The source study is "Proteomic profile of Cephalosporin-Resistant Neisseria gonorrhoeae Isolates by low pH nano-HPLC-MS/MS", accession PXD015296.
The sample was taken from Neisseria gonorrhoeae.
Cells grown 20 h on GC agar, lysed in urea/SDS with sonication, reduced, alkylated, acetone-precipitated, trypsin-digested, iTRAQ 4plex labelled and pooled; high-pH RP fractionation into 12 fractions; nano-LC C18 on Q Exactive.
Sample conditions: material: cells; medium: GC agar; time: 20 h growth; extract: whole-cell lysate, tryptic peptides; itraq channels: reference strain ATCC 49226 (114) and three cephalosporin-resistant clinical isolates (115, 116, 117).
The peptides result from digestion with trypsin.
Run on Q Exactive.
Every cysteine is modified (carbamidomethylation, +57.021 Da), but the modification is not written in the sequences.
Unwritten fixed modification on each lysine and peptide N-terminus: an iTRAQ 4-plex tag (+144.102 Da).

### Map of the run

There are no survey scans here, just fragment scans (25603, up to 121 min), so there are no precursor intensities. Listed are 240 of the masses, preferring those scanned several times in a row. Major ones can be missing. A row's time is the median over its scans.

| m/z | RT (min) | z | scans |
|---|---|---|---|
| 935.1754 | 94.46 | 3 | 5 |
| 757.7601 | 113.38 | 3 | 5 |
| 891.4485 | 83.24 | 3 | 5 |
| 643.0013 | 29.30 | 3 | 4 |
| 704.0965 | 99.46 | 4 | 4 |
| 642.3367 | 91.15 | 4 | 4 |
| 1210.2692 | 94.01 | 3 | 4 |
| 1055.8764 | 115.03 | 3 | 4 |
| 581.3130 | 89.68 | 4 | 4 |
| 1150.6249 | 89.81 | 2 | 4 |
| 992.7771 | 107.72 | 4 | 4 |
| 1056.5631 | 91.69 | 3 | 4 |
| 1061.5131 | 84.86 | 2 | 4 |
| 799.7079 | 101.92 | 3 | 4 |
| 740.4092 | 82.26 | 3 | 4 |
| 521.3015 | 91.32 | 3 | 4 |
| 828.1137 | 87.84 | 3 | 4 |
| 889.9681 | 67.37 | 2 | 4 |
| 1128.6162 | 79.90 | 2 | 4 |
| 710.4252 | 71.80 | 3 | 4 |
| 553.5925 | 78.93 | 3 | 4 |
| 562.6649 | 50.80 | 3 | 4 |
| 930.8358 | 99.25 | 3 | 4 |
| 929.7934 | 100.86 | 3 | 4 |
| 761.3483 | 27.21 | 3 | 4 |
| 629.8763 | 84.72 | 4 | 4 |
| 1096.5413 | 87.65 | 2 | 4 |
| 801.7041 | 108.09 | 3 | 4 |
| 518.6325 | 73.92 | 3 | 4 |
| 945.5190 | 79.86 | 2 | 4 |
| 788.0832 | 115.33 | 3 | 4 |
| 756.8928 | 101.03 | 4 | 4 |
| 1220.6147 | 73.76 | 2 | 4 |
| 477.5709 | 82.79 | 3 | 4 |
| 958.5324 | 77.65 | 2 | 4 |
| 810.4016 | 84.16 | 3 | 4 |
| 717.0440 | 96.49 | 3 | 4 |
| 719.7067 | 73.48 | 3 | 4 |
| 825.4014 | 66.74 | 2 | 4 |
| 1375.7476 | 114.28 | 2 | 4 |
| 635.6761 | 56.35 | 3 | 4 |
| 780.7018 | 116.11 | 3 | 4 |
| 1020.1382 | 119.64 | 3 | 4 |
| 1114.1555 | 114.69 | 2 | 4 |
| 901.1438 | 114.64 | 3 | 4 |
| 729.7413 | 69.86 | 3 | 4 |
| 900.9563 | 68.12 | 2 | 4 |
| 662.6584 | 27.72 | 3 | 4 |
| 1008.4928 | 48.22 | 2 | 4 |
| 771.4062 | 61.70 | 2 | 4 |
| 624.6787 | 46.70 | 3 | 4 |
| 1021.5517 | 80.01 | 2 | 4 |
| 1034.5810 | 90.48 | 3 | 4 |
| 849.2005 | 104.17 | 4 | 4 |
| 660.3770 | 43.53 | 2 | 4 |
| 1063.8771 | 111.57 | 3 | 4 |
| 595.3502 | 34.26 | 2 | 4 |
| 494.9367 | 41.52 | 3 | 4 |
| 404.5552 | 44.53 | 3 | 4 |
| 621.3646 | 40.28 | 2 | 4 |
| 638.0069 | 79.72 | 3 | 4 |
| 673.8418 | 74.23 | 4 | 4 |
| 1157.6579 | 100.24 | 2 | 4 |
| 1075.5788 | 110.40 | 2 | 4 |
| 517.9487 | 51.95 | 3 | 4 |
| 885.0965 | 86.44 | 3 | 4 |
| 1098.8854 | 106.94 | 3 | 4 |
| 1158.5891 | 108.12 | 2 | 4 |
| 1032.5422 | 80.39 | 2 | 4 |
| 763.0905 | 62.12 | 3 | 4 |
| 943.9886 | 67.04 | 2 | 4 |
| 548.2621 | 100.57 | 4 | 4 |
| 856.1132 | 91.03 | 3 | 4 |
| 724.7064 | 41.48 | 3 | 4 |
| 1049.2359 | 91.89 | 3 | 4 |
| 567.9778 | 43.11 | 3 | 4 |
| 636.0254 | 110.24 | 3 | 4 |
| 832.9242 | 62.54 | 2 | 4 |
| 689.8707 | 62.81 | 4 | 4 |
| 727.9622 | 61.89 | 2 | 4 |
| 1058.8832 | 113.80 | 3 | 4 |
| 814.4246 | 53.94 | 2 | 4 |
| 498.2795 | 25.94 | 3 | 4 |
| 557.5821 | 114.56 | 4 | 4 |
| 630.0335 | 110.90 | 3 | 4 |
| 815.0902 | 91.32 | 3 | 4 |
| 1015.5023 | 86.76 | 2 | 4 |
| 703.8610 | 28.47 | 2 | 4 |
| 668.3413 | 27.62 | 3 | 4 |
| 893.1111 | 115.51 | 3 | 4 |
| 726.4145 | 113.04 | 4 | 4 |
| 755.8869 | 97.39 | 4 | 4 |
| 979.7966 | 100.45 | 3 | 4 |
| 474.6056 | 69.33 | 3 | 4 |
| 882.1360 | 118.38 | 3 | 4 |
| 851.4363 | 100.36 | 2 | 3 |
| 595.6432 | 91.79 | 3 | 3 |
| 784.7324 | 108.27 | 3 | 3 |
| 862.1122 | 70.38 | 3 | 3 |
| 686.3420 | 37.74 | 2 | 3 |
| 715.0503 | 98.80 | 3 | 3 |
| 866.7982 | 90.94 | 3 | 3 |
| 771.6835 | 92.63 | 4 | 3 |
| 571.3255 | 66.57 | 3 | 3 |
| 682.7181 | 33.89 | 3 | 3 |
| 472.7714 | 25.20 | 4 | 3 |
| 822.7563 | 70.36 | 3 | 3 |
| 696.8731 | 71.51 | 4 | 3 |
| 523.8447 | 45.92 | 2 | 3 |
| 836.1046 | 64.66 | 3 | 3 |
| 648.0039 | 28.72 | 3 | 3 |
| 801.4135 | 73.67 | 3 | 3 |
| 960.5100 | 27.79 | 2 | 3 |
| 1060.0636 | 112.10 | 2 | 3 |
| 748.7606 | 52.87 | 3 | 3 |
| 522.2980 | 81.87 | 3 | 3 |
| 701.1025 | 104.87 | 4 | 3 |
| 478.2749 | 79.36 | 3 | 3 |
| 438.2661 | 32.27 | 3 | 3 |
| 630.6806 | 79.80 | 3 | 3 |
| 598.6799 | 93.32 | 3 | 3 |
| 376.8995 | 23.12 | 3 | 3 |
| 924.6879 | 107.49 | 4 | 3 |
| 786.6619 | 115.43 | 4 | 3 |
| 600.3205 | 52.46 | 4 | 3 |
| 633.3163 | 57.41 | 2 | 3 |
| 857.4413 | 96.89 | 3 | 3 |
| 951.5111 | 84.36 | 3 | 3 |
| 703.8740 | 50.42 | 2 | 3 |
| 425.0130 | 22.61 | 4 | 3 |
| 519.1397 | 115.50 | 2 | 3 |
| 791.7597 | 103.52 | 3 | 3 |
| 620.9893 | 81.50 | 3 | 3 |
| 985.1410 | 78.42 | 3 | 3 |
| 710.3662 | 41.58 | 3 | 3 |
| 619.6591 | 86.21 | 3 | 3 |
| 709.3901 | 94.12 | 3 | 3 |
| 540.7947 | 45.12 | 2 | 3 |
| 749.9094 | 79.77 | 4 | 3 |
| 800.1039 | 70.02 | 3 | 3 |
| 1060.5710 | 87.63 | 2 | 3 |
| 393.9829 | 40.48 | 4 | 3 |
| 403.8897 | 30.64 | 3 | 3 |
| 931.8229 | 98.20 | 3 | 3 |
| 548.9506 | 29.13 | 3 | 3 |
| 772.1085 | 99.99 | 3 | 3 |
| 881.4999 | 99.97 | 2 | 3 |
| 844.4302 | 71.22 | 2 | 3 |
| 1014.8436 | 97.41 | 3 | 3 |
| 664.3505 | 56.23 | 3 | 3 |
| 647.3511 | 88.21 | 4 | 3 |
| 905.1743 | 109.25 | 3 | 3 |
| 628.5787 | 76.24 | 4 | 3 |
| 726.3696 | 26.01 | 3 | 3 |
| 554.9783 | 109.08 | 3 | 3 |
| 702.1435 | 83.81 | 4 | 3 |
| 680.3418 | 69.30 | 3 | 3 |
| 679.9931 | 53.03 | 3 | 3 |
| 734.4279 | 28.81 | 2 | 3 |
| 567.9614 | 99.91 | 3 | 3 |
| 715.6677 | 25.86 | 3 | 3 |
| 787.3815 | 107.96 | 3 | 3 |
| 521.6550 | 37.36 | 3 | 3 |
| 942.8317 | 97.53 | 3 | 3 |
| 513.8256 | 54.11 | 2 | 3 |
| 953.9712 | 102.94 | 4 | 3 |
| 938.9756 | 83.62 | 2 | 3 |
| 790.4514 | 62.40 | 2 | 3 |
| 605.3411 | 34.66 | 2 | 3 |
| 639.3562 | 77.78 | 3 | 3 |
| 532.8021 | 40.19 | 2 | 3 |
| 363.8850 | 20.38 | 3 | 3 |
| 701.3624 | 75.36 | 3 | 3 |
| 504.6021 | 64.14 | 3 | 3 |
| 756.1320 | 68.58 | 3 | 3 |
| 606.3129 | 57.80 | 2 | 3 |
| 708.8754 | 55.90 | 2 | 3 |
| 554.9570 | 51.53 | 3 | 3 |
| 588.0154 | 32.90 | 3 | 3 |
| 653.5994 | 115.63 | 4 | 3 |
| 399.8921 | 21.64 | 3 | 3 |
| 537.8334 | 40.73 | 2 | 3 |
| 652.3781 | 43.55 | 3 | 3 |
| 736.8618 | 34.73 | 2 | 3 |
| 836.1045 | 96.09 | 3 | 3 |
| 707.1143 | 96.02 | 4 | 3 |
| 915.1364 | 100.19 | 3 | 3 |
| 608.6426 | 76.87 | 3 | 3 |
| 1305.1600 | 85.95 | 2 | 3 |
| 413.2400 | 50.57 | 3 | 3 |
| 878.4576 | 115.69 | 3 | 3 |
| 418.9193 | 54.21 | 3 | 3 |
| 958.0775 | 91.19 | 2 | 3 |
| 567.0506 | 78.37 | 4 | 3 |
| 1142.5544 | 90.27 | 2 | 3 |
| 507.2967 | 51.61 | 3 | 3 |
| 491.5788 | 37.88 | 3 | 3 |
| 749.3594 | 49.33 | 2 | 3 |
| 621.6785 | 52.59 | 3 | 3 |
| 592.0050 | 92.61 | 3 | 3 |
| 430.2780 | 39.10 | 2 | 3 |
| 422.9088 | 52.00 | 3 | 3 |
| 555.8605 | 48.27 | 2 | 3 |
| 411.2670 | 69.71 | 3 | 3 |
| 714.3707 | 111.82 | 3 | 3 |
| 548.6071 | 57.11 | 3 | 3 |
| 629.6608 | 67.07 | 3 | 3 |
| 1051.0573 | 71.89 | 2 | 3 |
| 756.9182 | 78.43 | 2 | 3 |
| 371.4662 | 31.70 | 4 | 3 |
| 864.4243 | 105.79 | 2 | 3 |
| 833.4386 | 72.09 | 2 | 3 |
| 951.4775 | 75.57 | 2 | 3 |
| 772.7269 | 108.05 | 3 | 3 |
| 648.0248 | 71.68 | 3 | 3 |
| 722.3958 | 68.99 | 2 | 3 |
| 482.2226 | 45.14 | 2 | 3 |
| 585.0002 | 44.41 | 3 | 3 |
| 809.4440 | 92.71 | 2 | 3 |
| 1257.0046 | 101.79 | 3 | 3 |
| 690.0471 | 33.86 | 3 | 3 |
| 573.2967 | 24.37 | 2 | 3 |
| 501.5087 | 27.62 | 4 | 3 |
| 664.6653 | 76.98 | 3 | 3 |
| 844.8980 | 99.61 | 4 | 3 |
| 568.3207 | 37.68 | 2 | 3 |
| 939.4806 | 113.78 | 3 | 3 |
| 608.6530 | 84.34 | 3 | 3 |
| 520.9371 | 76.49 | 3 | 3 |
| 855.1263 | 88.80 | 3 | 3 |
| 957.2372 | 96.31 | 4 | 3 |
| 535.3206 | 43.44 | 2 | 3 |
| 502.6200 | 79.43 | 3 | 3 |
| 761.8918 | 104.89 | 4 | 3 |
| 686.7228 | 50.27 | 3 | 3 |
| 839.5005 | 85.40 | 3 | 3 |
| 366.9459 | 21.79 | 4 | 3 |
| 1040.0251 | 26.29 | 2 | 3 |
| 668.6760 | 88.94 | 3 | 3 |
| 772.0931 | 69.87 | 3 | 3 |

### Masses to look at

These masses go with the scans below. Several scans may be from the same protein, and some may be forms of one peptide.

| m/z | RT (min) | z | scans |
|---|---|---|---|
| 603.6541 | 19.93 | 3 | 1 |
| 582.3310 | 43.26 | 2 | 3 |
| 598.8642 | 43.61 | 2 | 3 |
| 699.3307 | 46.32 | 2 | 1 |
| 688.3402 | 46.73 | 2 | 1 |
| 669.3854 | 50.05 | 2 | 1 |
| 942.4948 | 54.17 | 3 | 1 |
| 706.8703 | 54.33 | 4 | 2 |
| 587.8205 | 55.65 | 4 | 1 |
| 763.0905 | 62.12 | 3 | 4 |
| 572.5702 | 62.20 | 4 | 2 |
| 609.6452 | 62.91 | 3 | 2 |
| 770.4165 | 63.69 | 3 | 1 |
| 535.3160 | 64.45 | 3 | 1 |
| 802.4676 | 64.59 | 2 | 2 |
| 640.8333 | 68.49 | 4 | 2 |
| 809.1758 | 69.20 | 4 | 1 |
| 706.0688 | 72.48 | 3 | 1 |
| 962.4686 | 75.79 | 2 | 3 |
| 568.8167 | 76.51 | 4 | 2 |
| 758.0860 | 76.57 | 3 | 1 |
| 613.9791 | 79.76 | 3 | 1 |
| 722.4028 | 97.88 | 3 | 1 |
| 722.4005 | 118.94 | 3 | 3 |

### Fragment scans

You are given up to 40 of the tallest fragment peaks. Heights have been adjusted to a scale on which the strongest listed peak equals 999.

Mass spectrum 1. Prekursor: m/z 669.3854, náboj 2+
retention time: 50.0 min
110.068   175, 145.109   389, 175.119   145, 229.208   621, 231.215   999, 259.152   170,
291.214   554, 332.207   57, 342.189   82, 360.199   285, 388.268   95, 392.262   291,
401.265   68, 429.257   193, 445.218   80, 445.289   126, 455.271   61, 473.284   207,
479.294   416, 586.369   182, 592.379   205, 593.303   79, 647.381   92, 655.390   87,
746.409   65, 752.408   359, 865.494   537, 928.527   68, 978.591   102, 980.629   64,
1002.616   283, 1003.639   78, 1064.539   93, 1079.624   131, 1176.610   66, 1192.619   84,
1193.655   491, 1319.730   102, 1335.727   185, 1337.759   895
Interpreted peaks: 145.109 is whole tag, 259.152 is b1, 291.214 is y1, 332.207 is a2, 342.189 is b2-H2O, 360.199 is b2, 392.262 is y2, 445.289 is a3, 455.271 is b3-H2O, 473.284 is b3, 479.294 is y3, 586.369 is b4, 592.379 is y4, 752.408 is y5, 865.494 is y6, 1079.624 is y8
Plausible peptides:
* NTILCISTK [99%]
Protein: Type IV pilus biogenesis and competence protein PilQ (pilQ, Q5FAD2)

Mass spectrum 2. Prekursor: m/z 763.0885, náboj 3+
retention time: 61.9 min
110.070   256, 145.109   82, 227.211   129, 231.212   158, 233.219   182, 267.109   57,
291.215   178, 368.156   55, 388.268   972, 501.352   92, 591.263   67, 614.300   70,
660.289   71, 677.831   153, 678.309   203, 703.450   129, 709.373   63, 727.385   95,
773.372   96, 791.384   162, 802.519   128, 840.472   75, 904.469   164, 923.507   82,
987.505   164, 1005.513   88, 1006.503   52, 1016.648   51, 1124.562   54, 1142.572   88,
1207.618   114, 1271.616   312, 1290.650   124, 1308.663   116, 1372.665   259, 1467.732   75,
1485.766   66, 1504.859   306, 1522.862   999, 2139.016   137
Interpreted peaks: 110.070 is immonium H, 145.109 is whole tag, 267.109 is int(HE), 291.215 is y1, 368.156 is int(THE), 388.268 is y2, 501.352 is y3, 591.263 is b4, 614.300 is b5-CH4SO, 660.289 is b5-H2O, 677.831 is b11-H2O²⁺, 703.450 is y5, 727.385 is b6-CH4SO, 773.372 is b6-H2O, 791.384 is b6, 802.519 is y6, 840.472 is b7-CH4SO, 904.469 is b7, 987.505 is b8-H2O, 1005.513 is b8, 1016.648 is y8, 1124.562 is b9-H2O, 1142.572 is b9, 1207.618 is b10-CH4SO, 1271.616 is b10, 1308.663 is b11-CH4SO, 1372.665 is b11, 1467.732 is b12-H2O
Plausible peptides:
* NM[+15.9949]ANSLLTHETIVTTLPK [99%]
Protein: Large ribosomal subunit protein bL17 (rplQ, Q5F5V3)

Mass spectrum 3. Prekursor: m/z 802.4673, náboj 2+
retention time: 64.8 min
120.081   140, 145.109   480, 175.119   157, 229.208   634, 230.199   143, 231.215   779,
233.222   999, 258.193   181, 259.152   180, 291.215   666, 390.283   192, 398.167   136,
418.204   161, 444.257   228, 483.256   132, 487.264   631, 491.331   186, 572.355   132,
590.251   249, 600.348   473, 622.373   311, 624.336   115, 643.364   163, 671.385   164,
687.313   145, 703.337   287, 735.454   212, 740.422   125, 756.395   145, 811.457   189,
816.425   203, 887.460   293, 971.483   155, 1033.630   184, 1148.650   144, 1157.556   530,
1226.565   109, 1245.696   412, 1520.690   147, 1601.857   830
Interpreted peaks: 145.109 is whole tag, 230.199 is a1, 258.193 is b1, 291.215 is y1, 390.283 is y2, 398.167 is int(PDGQ), 491.331 is y3, 622.373 is y4, 624.336 is int(PDGQII), 735.454 is y5, 756.395 is b6, 1033.630 is y8, 1148.650 is y9, 1245.696 is y10
Plausible peptides:
* ITPDGQIIMTVK [99%]
Protein: Type IV pilus biogenesis and competence protein PilQ (pilQ, Q5FAD2)

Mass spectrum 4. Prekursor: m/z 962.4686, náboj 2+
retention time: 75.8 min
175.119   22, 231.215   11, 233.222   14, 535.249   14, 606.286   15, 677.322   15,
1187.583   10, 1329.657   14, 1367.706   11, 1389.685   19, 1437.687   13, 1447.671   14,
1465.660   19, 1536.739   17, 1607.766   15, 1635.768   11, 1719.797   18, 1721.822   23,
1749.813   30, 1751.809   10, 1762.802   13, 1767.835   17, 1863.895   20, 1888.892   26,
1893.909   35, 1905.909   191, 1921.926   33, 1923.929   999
Interpreted peaks: none
Plausible peptides: no peptide assigned

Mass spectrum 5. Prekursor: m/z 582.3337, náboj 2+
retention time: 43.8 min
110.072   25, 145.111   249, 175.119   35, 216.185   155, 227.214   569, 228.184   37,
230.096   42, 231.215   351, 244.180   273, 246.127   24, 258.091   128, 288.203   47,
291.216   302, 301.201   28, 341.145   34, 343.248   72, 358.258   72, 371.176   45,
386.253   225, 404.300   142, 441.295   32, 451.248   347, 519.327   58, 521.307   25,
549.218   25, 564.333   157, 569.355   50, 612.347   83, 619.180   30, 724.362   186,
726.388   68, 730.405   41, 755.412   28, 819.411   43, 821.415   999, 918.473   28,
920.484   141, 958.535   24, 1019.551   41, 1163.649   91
Interpreted peaks: 145.111 is whole tag, 216.185 is a1, 230.096 is int(PC-CO), 244.180 is b1, 258.091 is int(PC), 291.216 is y1, 343.248 is b2, 371.176 is int(PCI), 451.248 is y2, 564.333 is y3, 724.362 is y4, 821.415 is y5, 920.484 is y6
Plausible peptides:
* VVPCICK [90%]
Protein: Dihydroxy-acid dehydratase (ilvD, Q5F8G6)
Probable second peptide in the scan: IGAPENAPAKQPDQVDIK [z=4] - 386.253 is b3, 404.300 is y2, 519.327 is y3, 612.347 is b5, 726.388 is b6, 958.535 is y7

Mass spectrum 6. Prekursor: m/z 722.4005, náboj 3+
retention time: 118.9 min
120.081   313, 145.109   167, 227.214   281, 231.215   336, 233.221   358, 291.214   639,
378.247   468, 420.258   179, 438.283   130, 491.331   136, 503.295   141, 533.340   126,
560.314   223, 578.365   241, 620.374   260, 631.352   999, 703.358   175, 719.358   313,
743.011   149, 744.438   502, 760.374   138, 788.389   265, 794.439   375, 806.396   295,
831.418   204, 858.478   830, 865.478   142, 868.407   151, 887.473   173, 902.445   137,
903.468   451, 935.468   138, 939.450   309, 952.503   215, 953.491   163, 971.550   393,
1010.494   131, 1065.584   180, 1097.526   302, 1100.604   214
Interpreted peaks: 145.109 is whole tag, 291.214 is y1, 378.247 is y2, 491.331 is y3, 503.295 is b4, 560.314 is b5, 578.365 is y4, 631.352 is b6, 744.438 is b7, 794.439 is y6, 858.478 is b8, 865.478 is y7, 935.468 is y8-NH3, 952.503 is y8, 971.550 is b9, 1065.584 is y9, 1100.604 is b10
Plausible peptides:
* AISSGALNLELSASESLSK [99%]
Protein: Type IV pilus biogenesis and competence protein PilQ (pilQ, Q5FAD2)
Probable second peptide in the scan: ASLSTDSFISAASFQETTR [z=3] - 806.396 is b7, 939.450 is y8, 1010.494 is y9, 1097.526 is y10

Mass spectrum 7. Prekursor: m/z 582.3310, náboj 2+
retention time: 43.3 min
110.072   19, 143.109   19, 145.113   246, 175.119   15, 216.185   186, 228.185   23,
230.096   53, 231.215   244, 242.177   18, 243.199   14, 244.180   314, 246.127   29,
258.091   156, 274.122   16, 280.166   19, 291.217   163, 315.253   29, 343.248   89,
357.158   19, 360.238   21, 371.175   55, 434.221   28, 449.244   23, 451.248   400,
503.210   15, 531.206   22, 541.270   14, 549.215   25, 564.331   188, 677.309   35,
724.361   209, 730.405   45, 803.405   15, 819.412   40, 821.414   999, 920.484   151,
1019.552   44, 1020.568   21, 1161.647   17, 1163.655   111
The same precursor as scan 5. Shared peaks include that scan's b1, b2, y1, y2, y3, y4, y5 and y6.
Interpreted peaks: 216.185 is a1, 230.096 is int(PC-CO), 244.180 is b1, 246.127 is int(CI-CO), 258.091 is int(PC), 274.122 is int(CI), 291.217 is y1, 315.253 is a2, 343.248 is b2, 357.158 is int(VPC), 371.175 is int(PCI), 434.221 is y2-NH3, 451.248 is y2, 531.206 is int(PCIC), 564.331 is y3, 724.361 is y4, 821.414 is y5, 920.484 is y6, 1163.655 is parent
Plausible peptides:
* VVPCICK [99%]
Protein: Dihydroxy-acid dehydratase (ilvD, Q5F8G6)

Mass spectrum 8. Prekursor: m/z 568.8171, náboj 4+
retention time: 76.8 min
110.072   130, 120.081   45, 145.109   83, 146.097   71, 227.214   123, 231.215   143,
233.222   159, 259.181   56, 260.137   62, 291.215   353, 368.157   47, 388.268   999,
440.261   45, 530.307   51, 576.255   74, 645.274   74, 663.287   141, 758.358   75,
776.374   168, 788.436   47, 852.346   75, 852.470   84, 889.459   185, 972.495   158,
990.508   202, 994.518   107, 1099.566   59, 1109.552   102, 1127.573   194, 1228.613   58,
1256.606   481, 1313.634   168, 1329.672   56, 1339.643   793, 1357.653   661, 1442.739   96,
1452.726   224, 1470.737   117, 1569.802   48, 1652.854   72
Relative to scan 2, this peptide measures about 15.00 Da lighter. Shared peaks include that scan's y1 and y2. Moved by the same mass: that scan's b4 to 576.255, b6 to 776.374, b7 to 889.459, b8 to 990.508, b9 to 1127.573.
Interpreted peaks: 110.072 is immonium H, 145.109 is whole tag, 260.137 is b1, 291.215 is y1, 368.157 is int(THE), 388.268 is y2, 576.255 is b4, 645.274 is b5-H2O, 663.287 is b5, 758.358 is b6-H2O, 776.374 is b6, 889.459 is b7, 972.495 is b8-H2O, 990.508 is b8, 1099.566 is a9, 1109.552 is b9-H2O, 1127.573 is b9, 1228.613 is a10, 1256.606 is b10, 1339.643 is b11-H2O, 1357.653 is b11, 1442.739 is a12, 1452.726 is b12-H2O, 1470.737 is b12, 1569.802 is b13, 1652.854 is b14-H2O
Plausible peptides:
* N[+0.9840]MANSLLTHETIVTTLPK [95%]
Protein: Large ribosomal subunit protein bL17 (rplQ, Q5F5V3)

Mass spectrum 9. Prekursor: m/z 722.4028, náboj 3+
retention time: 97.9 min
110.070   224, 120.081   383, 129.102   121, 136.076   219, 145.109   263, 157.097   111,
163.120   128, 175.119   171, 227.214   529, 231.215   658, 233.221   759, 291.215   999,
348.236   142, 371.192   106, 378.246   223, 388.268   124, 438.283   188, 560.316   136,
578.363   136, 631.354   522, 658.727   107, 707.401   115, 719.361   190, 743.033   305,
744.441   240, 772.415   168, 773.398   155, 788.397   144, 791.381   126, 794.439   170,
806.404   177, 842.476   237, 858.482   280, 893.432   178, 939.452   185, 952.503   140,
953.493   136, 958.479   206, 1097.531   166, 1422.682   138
Same precursor as scan 6, but 21 min earlier. Shared peaks include that scan's b6, b7, b8, y1, y2, y4, y6 and y8.
Interpreted peaks: 145.109 is whole tag, 291.215 is y1, 378.246 is y2, 388.268 is a3, 560.316 is b5, 578.363 is y4, 631.354 is b6, 707.401 is y5, 744.441 is b7, 794.439 is y6, 858.482 is b8, 952.503 is y8
Plausible peptides:
* AISSGALNLELSASESLSK [99%]
Protein: Type IV pilus biogenesis and competence protein PilQ (pilQ, Q5FAD2)

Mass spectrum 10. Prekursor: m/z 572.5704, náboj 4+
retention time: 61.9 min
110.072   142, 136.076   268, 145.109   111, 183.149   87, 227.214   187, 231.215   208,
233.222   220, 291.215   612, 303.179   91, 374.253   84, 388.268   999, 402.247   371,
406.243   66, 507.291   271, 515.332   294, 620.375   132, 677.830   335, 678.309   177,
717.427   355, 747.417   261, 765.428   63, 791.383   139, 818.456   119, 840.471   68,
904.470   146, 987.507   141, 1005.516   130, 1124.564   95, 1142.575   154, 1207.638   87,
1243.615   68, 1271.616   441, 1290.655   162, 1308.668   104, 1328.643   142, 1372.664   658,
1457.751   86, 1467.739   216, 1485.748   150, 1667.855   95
The same neutral mass as scan 2, in a different charge state and at about the same time. Shared peaks include scan 2's b6, b7, b8, b9, b10, b11, y1 and y2.
Interpreted peaks: 110.072 is immonium H, 145.109 is whole tag, 291.215 is y1, 388.268 is y2, 677.830 is b11-H2O²⁺, 791.383 is b6, 840.471 is b7-CH4SO, 904.470 is b7, 987.507 is b8-H2O, 1005.516 is b8, 1124.564 is b9-H2O, 1142.575 is b9, 1243.615 is a10, 1271.616 is b10, 1308.668 is b11-CH4SO, 1372.664 is b11, 1457.751 is a12, 1467.739 is b12-H2O, 1485.748 is b12, 1667.855 is b14-H2O
Plausible peptides:
* NM[+15.9949]ANSLLTHETIVTTLPK [99%]
Protein: Large ribosomal subunit protein bL17 (rplQ, Q5F5V3)

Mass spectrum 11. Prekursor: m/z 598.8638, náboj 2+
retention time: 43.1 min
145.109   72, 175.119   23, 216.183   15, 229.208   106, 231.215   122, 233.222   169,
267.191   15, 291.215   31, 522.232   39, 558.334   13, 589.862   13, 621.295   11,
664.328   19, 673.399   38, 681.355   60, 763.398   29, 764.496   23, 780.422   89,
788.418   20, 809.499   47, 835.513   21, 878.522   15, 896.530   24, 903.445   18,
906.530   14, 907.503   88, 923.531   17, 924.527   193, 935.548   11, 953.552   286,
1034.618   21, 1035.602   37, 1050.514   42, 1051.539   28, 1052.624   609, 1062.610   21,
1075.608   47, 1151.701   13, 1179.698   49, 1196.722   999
Interpreted peaks: none
Plausible peptides: no reliable match

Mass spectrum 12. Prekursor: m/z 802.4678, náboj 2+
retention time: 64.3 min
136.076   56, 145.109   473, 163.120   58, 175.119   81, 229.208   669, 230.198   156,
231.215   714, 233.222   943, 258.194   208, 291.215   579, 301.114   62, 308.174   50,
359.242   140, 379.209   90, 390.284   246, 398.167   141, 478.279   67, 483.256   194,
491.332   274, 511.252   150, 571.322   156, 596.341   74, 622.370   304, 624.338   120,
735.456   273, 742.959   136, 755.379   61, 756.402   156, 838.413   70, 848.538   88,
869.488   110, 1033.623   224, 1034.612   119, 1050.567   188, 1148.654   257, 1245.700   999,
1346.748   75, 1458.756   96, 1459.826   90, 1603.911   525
The same precursor as scan 3. Recurring here: scan 3's y1, y2, y3, y4, y5, y8, y9 and y10.
Interpreted peaks: 145.109 is whole tag, 230.198 is a1, 258.194 is b1, 291.215 is y1, 301.114 is int(DGQ), 359.242 is b2, 390.284 is y2, 398.167 is int(PDGQ), 491.332 is y3, 511.252 is int(PDGQI), 571.322 is b4, 622.370 is y4, 624.338 is int(PDGQII), 735.456 is y5, 756.402 is b6, 848.538 is y6, 869.488 is b7, 1033.623 is y8, 1148.654 is y9, 1245.700 is y10, 1346.748 is y11
Plausible peptides:
* ITPDGQIIMTVK [99%]
Protein: Type IV pilus biogenesis and competence protein PilQ (pilQ, Q5FAD2)

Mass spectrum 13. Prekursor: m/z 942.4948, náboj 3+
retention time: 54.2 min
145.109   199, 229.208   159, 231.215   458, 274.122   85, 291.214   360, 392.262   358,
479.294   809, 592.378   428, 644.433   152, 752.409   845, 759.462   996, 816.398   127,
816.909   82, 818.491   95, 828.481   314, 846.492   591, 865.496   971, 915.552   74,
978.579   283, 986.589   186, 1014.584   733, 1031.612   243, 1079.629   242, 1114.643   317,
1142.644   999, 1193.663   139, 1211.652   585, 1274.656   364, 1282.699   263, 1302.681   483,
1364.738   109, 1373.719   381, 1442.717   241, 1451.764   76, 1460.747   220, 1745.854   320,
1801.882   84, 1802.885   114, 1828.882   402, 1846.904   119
Interpreted peaks: 145.109 is whole tag, 274.122 is int(LC), 291.214 is y1, 392.262 is y2, 479.294 is y3, 592.378 is y4, 644.433 is b3, 752.409 is y5, 759.462 is b4, 816.398 is b13²⁺, 828.481 is b5-H2O, 846.492 is b5, 865.496 is y6, 978.579 is y7, 986.589 is a7, 1014.584 is b7, 1079.629 is y8, 1114.643 is a8, 1142.644 is b8, 1193.663 is y9, 1302.681 is b9, 1364.738 is y11, 1373.719 is b10, 1442.717 is b11-H2O, 1451.764 is y12, 1460.747 is b11, 1745.854 is b14, 1828.882 is b15-H2O, 1846.904 is b15
Plausible peptides:
* INKDSPAQCASGNNTILCISTK with an M+1 precursor [99%]
Protein: Type IV pilus biogenesis and competence protein PilQ (pilQ, Q5FAD2)

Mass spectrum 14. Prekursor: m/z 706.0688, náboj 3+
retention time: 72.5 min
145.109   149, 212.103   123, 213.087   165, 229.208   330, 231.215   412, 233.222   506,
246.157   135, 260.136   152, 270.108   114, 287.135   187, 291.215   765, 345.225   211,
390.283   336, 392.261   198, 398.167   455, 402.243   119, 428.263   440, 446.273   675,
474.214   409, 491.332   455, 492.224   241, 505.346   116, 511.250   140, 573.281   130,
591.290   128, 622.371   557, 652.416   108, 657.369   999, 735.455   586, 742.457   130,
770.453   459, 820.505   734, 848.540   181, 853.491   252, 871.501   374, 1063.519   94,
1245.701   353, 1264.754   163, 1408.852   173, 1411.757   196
Relative to scan 12, the neutral mass is about 512.26 Da heavier. Recurring here: that scan's y1, y2, y3, y4, y5, y6 and y10. Moved by the same mass: that scan's b1 to 770.453 (b6 here), b2 to 871.501 (b7 here).
Interpreted peaks: 145.109 is whole tag, 212.103 is int(PN), 213.087 is int(PD), 246.157 is b1, 270.108 is int(PDG), 291.215 is y1, 345.225 is b2, 390.283 is y2, 398.167 is int(PDGQ), 428.263 is b3-H2O, 446.273 is b3, 491.332 is y3, 511.250 is int(PDGQI), 622.371 is y4, 657.369 is b5, 735.455 is y5, 742.457 is a6, 770.453 is b6, 848.540 is y6, 853.491 is b7-H2O, 871.501 is b7, 1245.701 is y10
Plausible peptides:
* TVTPNITPDGQIIMTVK [99%]
Protein: Type IV pilus biogenesis and competence protein PilQ (pilQ, Q5FAD2)

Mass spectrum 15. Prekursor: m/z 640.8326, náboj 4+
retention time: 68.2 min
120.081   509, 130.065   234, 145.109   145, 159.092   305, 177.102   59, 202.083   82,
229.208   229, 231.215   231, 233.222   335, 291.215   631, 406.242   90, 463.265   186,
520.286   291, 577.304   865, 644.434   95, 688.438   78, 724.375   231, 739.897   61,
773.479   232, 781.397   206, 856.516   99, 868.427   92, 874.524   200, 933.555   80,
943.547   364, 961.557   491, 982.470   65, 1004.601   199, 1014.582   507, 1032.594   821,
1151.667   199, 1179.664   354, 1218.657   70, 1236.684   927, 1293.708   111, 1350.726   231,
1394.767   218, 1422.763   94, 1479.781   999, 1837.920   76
Interpreted peaks: 120.081 is immonium F, 145.109 is whole tag, 159.092 is immonium W, 202.083 is int(NS), 291.215 is y1, 406.242 is y2, 463.265 is y3, 520.286 is y4, 577.304 is y5, 644.434 is b3, 724.375 is y6, 773.479 is b4, 781.397 is y7, 856.516 is b5-H2O, 868.427 is y8, 874.524 is b5, 933.555 is a6, 943.547 is b6-H2O, 961.557 is b6, 982.470 is y9, 1004.601 is a7, 1014.582 is b7-H2O, 1032.594 is b7, 1151.667 is a8, 1179.664 is b8, 1236.684 is b9, 1394.767 is a10, 1422.763 is b10, 1479.781 is b11
Plausible peptides:
* LKNETSAFGWGVNSGFGGGDK [99%]
Protein: Type IV pilus biogenesis and competence protein PilQ (pilQ, Q5FAD2)

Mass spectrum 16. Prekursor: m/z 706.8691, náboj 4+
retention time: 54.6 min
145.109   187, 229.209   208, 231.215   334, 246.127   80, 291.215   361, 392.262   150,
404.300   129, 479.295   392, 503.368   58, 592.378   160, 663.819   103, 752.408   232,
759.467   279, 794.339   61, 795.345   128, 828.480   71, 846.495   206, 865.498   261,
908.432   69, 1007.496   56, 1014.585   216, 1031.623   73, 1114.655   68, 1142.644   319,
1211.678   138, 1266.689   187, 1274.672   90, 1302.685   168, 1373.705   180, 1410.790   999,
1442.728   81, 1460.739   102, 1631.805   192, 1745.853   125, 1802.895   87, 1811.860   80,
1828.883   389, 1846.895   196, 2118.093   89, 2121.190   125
Relative to scan 1, the neutral mass is about 1486.69 Da heavier. Shared peaks include that scan's y1, y2, y3, y4, y5 and y6. Moved by the same mass: that scan's b1 to 1745.853 (b14 here), b2 to 1846.895 (b15 here).
Interpreted peaks: 145.109 is whole tag, 291.215 is y1, 392.262 is y2, 479.295 is y3, 592.378 is y4, 752.408 is y5, 759.467 is b4, 828.480 is b5-H2O, 846.495 is b5, 865.498 is y6, 1014.585 is b7, 1142.644 is b8, 1274.672 is a9, 1302.685 is b9, 1373.705 is b10, 1442.728 is b11-H2O, 1460.739 is b11, 1631.805 is b13, 1745.853 is b14, 1828.883 is b15-H2O, 1846.895 is b15
Plausible peptides:
* INKDSPAQCASGNNTILCISTK [99%]
Protein: Type IV pilus biogenesis and competence protein PilQ (pilQ, Q5FAD2)

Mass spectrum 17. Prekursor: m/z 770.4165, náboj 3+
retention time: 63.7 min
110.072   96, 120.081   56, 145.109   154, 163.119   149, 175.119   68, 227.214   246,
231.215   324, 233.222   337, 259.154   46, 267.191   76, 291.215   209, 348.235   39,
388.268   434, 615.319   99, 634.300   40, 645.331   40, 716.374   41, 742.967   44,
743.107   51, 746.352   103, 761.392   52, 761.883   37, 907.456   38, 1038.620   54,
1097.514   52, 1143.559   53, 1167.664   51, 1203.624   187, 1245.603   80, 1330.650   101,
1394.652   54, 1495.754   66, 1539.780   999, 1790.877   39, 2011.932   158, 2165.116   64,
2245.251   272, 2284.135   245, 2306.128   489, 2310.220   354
Interpreted peaks: 110.072 is immonium H, 145.109 is whole tag, 259.154 is b1, 291.215 is y1, 388.268 is y2, 1167.664 is y9, 1330.650 is b11-CH4SO, 1394.652 is b11, 1790.877 is b15-H2O
Plausible peptides:
* NM[+15.9949]ANSLLTHETIVTTLPK + a sodium ion in place of a proton (+21.982 Da) (site open) [40%]
* anything else [60%]
Protein: Large ribosomal subunit protein bL17 (rplQ, Q5F5V3), if the peptide is right

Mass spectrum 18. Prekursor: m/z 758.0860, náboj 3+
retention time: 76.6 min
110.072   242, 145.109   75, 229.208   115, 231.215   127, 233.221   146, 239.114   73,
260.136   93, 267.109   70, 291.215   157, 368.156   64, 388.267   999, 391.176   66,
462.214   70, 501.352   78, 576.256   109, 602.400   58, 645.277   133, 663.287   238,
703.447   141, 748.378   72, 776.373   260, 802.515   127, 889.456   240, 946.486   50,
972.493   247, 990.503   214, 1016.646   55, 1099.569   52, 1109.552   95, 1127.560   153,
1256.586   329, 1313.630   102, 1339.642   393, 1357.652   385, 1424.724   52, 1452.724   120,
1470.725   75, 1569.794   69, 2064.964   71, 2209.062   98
Same neutral mass as scan 8, at another charge and at about the same time. Shared peaks include scan 8's b7, b8, b9, b11, b12, b13, y1 and y2.
Interpreted peaks: 110.072 is immonium H, 145.109 is whole tag, 239.114 is int(TH), 260.136 is b1, 267.109 is int(HE), 291.215 is y1, 368.156 is int(THE), 388.267 is y2, 391.176 is b2, 462.214 is b3, 501.352 is y3, 576.256 is b4, 602.400 is y4, 645.277 is b5-H2O, 663.287 is b5, 703.447 is y5, 748.378 is a6, 776.373 is b6, 802.515 is y6, 889.456 is b7, 972.493 is b8-H2O, 990.503 is b8, 1016.646 is y8, 1099.569 is a9, 1109.552 is b9-H2O, 1127.560 is b9, 1339.642 is b11-H2O, 1357.652 is b11, 1452.724 is b12-H2O, 1470.725 is b12, 1569.794 is b13
Plausible peptides:
* N[+0.9840]MANSLLTHETIVTTLPK [99%]
Protein: Large ribosomal subunit protein bL17 (rplQ, Q5F5V3)

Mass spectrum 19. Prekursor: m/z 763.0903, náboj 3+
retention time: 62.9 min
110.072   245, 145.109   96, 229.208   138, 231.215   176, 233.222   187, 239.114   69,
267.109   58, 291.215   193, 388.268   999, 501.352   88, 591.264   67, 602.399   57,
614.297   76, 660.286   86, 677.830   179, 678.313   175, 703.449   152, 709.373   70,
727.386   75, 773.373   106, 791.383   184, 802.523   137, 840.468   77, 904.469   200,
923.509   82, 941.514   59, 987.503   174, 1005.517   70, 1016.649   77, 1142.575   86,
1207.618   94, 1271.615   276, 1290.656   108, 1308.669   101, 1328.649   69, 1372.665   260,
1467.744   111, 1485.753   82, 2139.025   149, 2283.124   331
Same neutral mass as scan 10, at another charge. The peaks in common include that scan's b7, b8, b9, b10, b11, b12, y1 and y2.
Interpreted peaks: 110.072 is immonium H, 145.109 is whole tag, 239.114 is int(TH), 267.109 is int(HE), 291.215 is y1, 388.268 is y2, 501.352 is y3, 591.264 is b4, 602.399 is y4, 660.286 is b5-H2O, 677.830 is b11-H2O²⁺, 703.449 is y5, 727.386 is b6-CH4SO, 773.373 is b6-H2O, 791.383 is b6, 802.523 is y6, 840.468 is b7-CH4SO, 904.469 is b7, 941.514 is b8-CH4SO, 987.503 is b8-H2O, 1005.517 is b8, 1016.649 is y8, 1142.575 is b9, 1207.618 is b10-CH4SO, 1271.615 is b10, 1308.669 is b11-CH4SO, 1372.665 is b11, 1467.744 is b12-H2O, 1485.753 is b12
Plausible peptides:
* NM[+15.9949]ANSLLTHETIVTTLPK [99%]
Protein: Large ribosomal subunit protein bL17 (rplQ, Q5F5V3)

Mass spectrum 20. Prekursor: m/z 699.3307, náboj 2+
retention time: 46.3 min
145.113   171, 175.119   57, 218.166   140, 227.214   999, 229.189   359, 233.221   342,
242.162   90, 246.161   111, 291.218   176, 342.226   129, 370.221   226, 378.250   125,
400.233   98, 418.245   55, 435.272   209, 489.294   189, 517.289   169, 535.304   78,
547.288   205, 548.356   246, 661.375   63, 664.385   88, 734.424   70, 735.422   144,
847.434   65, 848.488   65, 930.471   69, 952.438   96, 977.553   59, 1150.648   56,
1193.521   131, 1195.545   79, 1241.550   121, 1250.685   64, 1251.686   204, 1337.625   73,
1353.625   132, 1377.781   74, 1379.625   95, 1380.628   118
Interpreted peaks: 175.119 is y1, 930.471 is y8
Plausible peptides:
* WDVTNPENTR, carrying a sodium ion in place of a proton (+21.982 Da) at an undetermined site [40%]
* anything else [60%]
Protein: Dihydroxy-acid dehydratase (ilvD, Q5F8G6), if the peptide is right

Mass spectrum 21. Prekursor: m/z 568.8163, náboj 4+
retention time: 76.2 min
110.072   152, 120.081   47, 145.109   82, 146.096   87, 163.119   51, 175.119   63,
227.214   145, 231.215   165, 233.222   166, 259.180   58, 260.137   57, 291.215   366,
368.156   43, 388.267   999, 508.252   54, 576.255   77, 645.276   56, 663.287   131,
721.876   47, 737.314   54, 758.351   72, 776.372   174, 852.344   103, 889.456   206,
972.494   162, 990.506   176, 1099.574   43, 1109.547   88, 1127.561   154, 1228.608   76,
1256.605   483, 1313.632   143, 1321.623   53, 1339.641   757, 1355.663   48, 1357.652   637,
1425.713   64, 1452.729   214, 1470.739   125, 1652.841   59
Same neutral mass as scan 18, at another charge and at about the same time. Shared peaks include scan 18's b6, b7, b8, b9, b11, b12, y1 and y2.
Interpreted peaks: 110.072 is immonium H, 145.109 is whole tag, 260.137 is b1, 291.215 is y1, 368.156 is int(THE), 388.267 is y2, 576.255 is b4, 645.276 is b5-H2O, 663.287 is b5, 776.372 is b6, 889.456 is b7, 972.494 is b8-H2O, 990.506 is b8, 1099.574 is a9, 1109.547 is b9-H2O, 1127.561 is b9, 1228.608 is a10, 1256.605 is b10, 1339.641 is b11-H2O, 1357.652 is b11, 1452.729 is b12-H2O, 1470.739 is b12, 1652.841 is b14-H2O
Plausible peptides:
* N[+0.9840]MANSLLTHETIVTTLPK [95%]
Protein: Large ribosomal subunit protein bL17 (rplQ, Q5F5V3)

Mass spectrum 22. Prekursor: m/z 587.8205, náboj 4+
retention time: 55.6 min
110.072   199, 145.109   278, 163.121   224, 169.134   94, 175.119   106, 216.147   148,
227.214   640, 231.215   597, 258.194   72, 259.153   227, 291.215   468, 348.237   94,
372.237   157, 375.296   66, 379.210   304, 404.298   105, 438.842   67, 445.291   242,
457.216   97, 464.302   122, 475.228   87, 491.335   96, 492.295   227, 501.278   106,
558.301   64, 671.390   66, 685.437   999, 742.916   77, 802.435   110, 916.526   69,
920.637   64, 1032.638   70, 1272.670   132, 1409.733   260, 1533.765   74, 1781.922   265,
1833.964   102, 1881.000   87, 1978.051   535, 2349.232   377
Interpreted peaks: none
Plausible peptides: no peptide assigned

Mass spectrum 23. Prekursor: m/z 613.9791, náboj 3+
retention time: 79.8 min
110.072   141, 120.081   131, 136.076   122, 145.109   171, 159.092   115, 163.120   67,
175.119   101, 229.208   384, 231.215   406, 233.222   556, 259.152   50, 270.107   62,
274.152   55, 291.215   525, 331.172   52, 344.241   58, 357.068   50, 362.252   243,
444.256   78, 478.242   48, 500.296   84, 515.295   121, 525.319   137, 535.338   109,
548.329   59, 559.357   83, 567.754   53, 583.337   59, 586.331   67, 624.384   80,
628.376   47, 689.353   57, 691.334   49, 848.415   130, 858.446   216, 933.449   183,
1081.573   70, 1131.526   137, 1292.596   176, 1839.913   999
Interpreted peaks: none
Plausible peptides: unknown

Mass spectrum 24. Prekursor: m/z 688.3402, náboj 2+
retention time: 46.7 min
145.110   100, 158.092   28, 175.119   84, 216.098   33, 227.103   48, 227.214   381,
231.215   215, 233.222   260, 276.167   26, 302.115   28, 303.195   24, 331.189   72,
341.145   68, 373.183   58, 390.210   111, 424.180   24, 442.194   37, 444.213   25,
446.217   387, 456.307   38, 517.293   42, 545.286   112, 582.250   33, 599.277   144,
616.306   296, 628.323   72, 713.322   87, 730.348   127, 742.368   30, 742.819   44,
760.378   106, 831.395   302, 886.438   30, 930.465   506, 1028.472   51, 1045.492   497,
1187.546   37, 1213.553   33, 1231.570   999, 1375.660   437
Interpreted peaks: 145.110 is whole tag, 158.092 is y1-NH3, 175.119 is y1, 216.098 is int(TN), 227.103 is int(PE), 276.167 is y2, 303.195 is a1, 331.189 is b1, 341.145 is int(NPE), 373.183 is y3-NH3, 390.210 is y3, 442.194 is int(TNPE), 446.217 is b2, 517.293 is a3, 545.286 is b3, 599.277 is y5-NH3, 616.306 is y5, 628.323 is b4-H2O, 713.322 is y6-NH3, 730.348 is y6, 742.368 is b5-H2O, 760.378 is b5, 831.395 is y7, 930.465 is y8, 1028.472 is y9-NH3, 1045.492 is y9
Plausible peptides:
* WDVTNPENTR [99%]
Protein: Dihydroxy-acid dehydratase (ilvD, Q5F8G6)

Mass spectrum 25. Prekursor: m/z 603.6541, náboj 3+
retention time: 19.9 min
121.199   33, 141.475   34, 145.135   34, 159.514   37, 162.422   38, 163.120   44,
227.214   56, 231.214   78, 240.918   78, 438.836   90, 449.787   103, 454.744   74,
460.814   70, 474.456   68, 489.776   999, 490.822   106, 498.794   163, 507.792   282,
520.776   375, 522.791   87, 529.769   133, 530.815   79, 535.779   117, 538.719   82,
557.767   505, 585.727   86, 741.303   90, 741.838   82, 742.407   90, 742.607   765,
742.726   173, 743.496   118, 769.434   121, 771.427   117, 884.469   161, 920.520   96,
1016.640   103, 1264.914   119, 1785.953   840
Interpreted peaks: 489.776 is b6²⁺, 529.769 is y8²⁺
Plausible peptides:
* MKMAEVGYFDGK with an M+1 precursor [25%]
* anything else [75%]
Protein: Uncharacterized protein (NGK_0818, B4RL08), if the peptide is right

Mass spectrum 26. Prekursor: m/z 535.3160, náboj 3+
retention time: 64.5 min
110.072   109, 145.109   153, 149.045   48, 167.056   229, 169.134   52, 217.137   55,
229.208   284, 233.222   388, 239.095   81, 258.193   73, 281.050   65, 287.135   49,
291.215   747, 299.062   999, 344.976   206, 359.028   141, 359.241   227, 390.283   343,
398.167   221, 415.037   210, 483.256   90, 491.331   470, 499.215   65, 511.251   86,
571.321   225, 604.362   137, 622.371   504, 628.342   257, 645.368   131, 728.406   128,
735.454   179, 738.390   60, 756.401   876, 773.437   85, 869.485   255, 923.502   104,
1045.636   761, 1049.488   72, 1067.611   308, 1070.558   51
The same neutral mass as scan 12, at another charge and at about the same time. Shared peaks include that scan's b4, b6, b7, y1, y2, y3, y4 and y5.
Interpreted peaks: 145.109 is whole tag, 258.193 is b1, 291.215 is y1, 359.241 is b2, 390.283 is y2, 398.167 is int(PDGQ), 491.331 is y3, 511.251 is int(PDGQI), 571.321 is b4, 604.362 is y4-H2O, 622.371 is y4, 628.342 is b5, 728.406 is a6, 735.454 is y5, 738.390 is b6-H2O, 756.401 is b6, 869.485 is b7
Plausible peptides:
* ITPDGQIIMTVK [99%]
Protein: Type IV pilus biogenesis and competence protein PilQ (pilQ, Q5FAD2)

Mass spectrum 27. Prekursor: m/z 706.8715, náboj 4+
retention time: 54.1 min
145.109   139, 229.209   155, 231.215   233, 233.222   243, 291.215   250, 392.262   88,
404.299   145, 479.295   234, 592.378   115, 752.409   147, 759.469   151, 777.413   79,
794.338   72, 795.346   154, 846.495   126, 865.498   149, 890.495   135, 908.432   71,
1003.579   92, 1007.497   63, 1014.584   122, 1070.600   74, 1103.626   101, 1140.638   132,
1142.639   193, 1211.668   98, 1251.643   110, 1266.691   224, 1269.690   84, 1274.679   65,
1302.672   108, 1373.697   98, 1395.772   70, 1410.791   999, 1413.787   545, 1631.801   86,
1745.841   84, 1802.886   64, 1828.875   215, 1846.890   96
Same precursor as scan 16. The peaks in common include that scan's b14, b15, y1, y2, y3, y4, y5 and y6.
Interpreted peaks: 145.109 is whole tag, 291.215 is y1, 392.262 is y2, 479.295 is y3, 592.378 is y4, 752.409 is y5, 759.469 is b4, 846.495 is b5, 865.498 is y6, 1014.584 is b7, 1142.639 is b8, 1274.679 is a9, 1302.672 is b9, 1373.697 is b10, 1631.801 is b13, 1745.841 is b14, 1828.875 is b15-H2O, 1846.890 is b15
Plausible peptides:
* INKDSPAQCASGNNTILCISTK [99%]
Protein: Type IV pilus biogenesis and competence protein PilQ (pilQ, Q5FAD2)

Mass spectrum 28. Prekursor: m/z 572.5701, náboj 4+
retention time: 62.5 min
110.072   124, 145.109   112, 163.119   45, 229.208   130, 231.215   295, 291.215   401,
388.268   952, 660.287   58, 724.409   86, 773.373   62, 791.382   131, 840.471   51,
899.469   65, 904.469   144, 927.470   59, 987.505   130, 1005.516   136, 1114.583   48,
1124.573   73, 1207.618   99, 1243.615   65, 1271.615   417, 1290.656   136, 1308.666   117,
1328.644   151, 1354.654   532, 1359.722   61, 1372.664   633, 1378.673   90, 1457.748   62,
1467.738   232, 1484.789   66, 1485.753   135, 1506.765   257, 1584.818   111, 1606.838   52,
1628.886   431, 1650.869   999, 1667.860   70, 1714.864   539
The same precursor as scan 10. Recurring here: scan 10's b6, b7, b8, b10, b11, b12, y1 and y2.
Interpreted peaks: 110.072 is immonium H, 145.109 is whole tag, 291.215 is y1, 388.268 is y2, 660.287 is b5-H2O, 773.373 is b6-H2O, 791.382 is b6, 840.471 is b7-CH4SO, 904.469 is b7, 987.505 is b8-H2O, 1005.516 is b8, 1124.573 is b9-H2O, 1207.618 is b10-CH4SO, 1243.615 is a10, 1271.615 is b10, 1308.666 is b11-CH4SO, 1354.654 is b11-H2O, 1372.664 is b11, 1457.748 is a12, 1467.738 is b12-H2O, 1485.753 is b12, 1584.818 is b13, 1667.860 is b14-H2O
Plausible peptides:
* NM[+15.9949]ANSLLTHETIVTTLPK [99%]
Protein: Large ribosomal subunit protein bL17 (rplQ, Q5F5V3)

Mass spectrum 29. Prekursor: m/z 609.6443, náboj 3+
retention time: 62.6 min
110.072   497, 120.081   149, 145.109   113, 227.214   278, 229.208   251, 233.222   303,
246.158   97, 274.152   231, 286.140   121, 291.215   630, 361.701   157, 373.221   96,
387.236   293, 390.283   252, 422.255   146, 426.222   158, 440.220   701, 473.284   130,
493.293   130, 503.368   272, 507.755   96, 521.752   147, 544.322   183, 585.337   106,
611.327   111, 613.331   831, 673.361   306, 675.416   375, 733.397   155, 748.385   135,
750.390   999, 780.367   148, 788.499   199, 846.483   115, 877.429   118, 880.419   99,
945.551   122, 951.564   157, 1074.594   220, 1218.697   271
Interpreted peaks: 120.081 is immonium F, 145.109 is whole tag, 291.215 is y1, 422.255 is y2, 473.284 is b3, 493.293 is y3, 544.322 is b4, 673.361 is b5, 780.367 is y6
Plausible peptides:
* QTVAELNFGDDAMK [98%]
Protein: Putative NAD(P)H nitroreductase (ydjA, A0A1D3FRJ8)

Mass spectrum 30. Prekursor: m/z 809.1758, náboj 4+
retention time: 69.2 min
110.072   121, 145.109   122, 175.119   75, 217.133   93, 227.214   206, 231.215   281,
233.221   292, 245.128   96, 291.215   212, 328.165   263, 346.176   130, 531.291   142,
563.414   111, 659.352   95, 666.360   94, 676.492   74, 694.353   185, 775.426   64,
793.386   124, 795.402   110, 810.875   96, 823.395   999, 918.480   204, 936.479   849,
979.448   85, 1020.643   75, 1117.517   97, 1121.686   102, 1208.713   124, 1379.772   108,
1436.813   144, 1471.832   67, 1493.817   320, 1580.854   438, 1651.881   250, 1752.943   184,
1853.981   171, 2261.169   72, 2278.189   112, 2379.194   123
Interpreted peaks: 145.109 is whole tag, 217.133 is int(PF-CO), 245.128 is int(PF), 291.215 is y1, 328.165 is int(PFT-H2O), 346.176 is int(PFT), 531.291 is b4, 563.414 is y2, 666.360 is a5, 676.492 is y3, 694.353 is b5, 795.402 is a6, 823.395 is b6, 918.480 is b7-H2O, 936.479 is b7, 1020.643 is y6, 1121.686 is y7, 1208.713 is y8, 1379.772 is y10, 1436.813 is y11, 1493.817 is y12, 1580.854 is y13, 1651.881 is y14, 1752.943 is y15, 1853.981 is y16
Plausible peptides:
* IESGYEIPFTVTTASGGGNSTNTELKK [99%]
Protein: Type IV pilus biogenesis and competence protein PilQ (pilQ, Q5FAD2)

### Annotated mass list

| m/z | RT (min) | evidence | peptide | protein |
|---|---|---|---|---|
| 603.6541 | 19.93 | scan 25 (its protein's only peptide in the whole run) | MKMAEVGYFDGK with an M+1 precursor (only a guess) | Uncharacterized protein (B4RL08), if the peptide is right (rests on one peptide) |
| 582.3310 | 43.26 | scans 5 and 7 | VVPCICK | ilvD |
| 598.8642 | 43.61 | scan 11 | no label | - |
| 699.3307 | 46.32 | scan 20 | WDVTNPENTR, carrying a sodium ion in place of a proton (+21.982 Da) at an undetermined site (only a guess) | ilvD, if the peptide is right |
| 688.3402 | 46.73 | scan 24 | WDVTNPENTR | ilvD |
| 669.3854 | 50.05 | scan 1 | NTILCISTK | pilQ |
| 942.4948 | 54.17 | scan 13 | INKDSPAQCASGNNTILCISTK with an M+1 precursor | pilQ |
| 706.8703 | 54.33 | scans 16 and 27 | INKDSPAQCASGNNTILCISTK | pilQ |
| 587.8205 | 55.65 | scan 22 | no label | - |
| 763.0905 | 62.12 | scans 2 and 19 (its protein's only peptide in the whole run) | NM[+15.9949]ANSLLTHETIVTTLPK | rplQ (rests on one peptide) |
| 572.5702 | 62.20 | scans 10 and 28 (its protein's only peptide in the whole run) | NM[+15.9949]ANSLLTHETIVTTLPK | rplQ (rests on one peptide) |
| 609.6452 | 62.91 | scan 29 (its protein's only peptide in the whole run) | QTVAELNFGDDAMK | ydjA (rests on one peptide) |
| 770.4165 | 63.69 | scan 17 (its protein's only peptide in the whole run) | NM[+15.9949]ANSLLTHETIVTTLPK with a sodium ion in place of a proton (+21.982 Da); the site is not settled (only a guess) | rplQ, if the peptide is right (rests on one peptide) |
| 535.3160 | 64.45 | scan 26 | ITPDGQIIMTVK | pilQ |
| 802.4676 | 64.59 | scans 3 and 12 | ITPDGQIIMTVK | pilQ |
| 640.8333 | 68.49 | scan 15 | LKNETSAFGWGVNSGFGGGDK | pilQ |
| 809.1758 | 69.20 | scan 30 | IESGYEIPFTVTTASGGGNSTNTELKK | pilQ |
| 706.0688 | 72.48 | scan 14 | TVTPNITPDGQIIMTVK | pilQ |
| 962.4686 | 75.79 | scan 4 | no label | - |
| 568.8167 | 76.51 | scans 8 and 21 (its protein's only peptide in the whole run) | N[+0.9840]MANSLLTHETIVTTLPK | rplQ (rests on one peptide) |
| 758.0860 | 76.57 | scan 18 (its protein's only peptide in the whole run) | N[+0.9840]MANSLLTHETIVTTLPK | rplQ (rests on one peptide) |
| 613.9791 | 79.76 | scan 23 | no label | - |
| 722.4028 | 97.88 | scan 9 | AISSGALNLELSASESLSK | pilQ |
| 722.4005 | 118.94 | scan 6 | AISSGALNLELSASESLSK | pilQ |

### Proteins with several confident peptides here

- Scans 1, 3, 6, 9, 12, 13, 14, 15, 16, 26, 27 and 30: 7 peptides of Type IV pilus biogenesis and competence protein PilQ (pilQ, Q5FAD2). These scans cover residues 499-519, 542-560, 579-605 and 611-649 of its 723 residues.
- Scans 5, 7 and 24: 2 peptides of Dihydroxy-acid dehydratase (ilvD, Q5F8G6). These scans cover residues 310-316 and 367-376 of its 619 residues. Scan 20 may belong here too.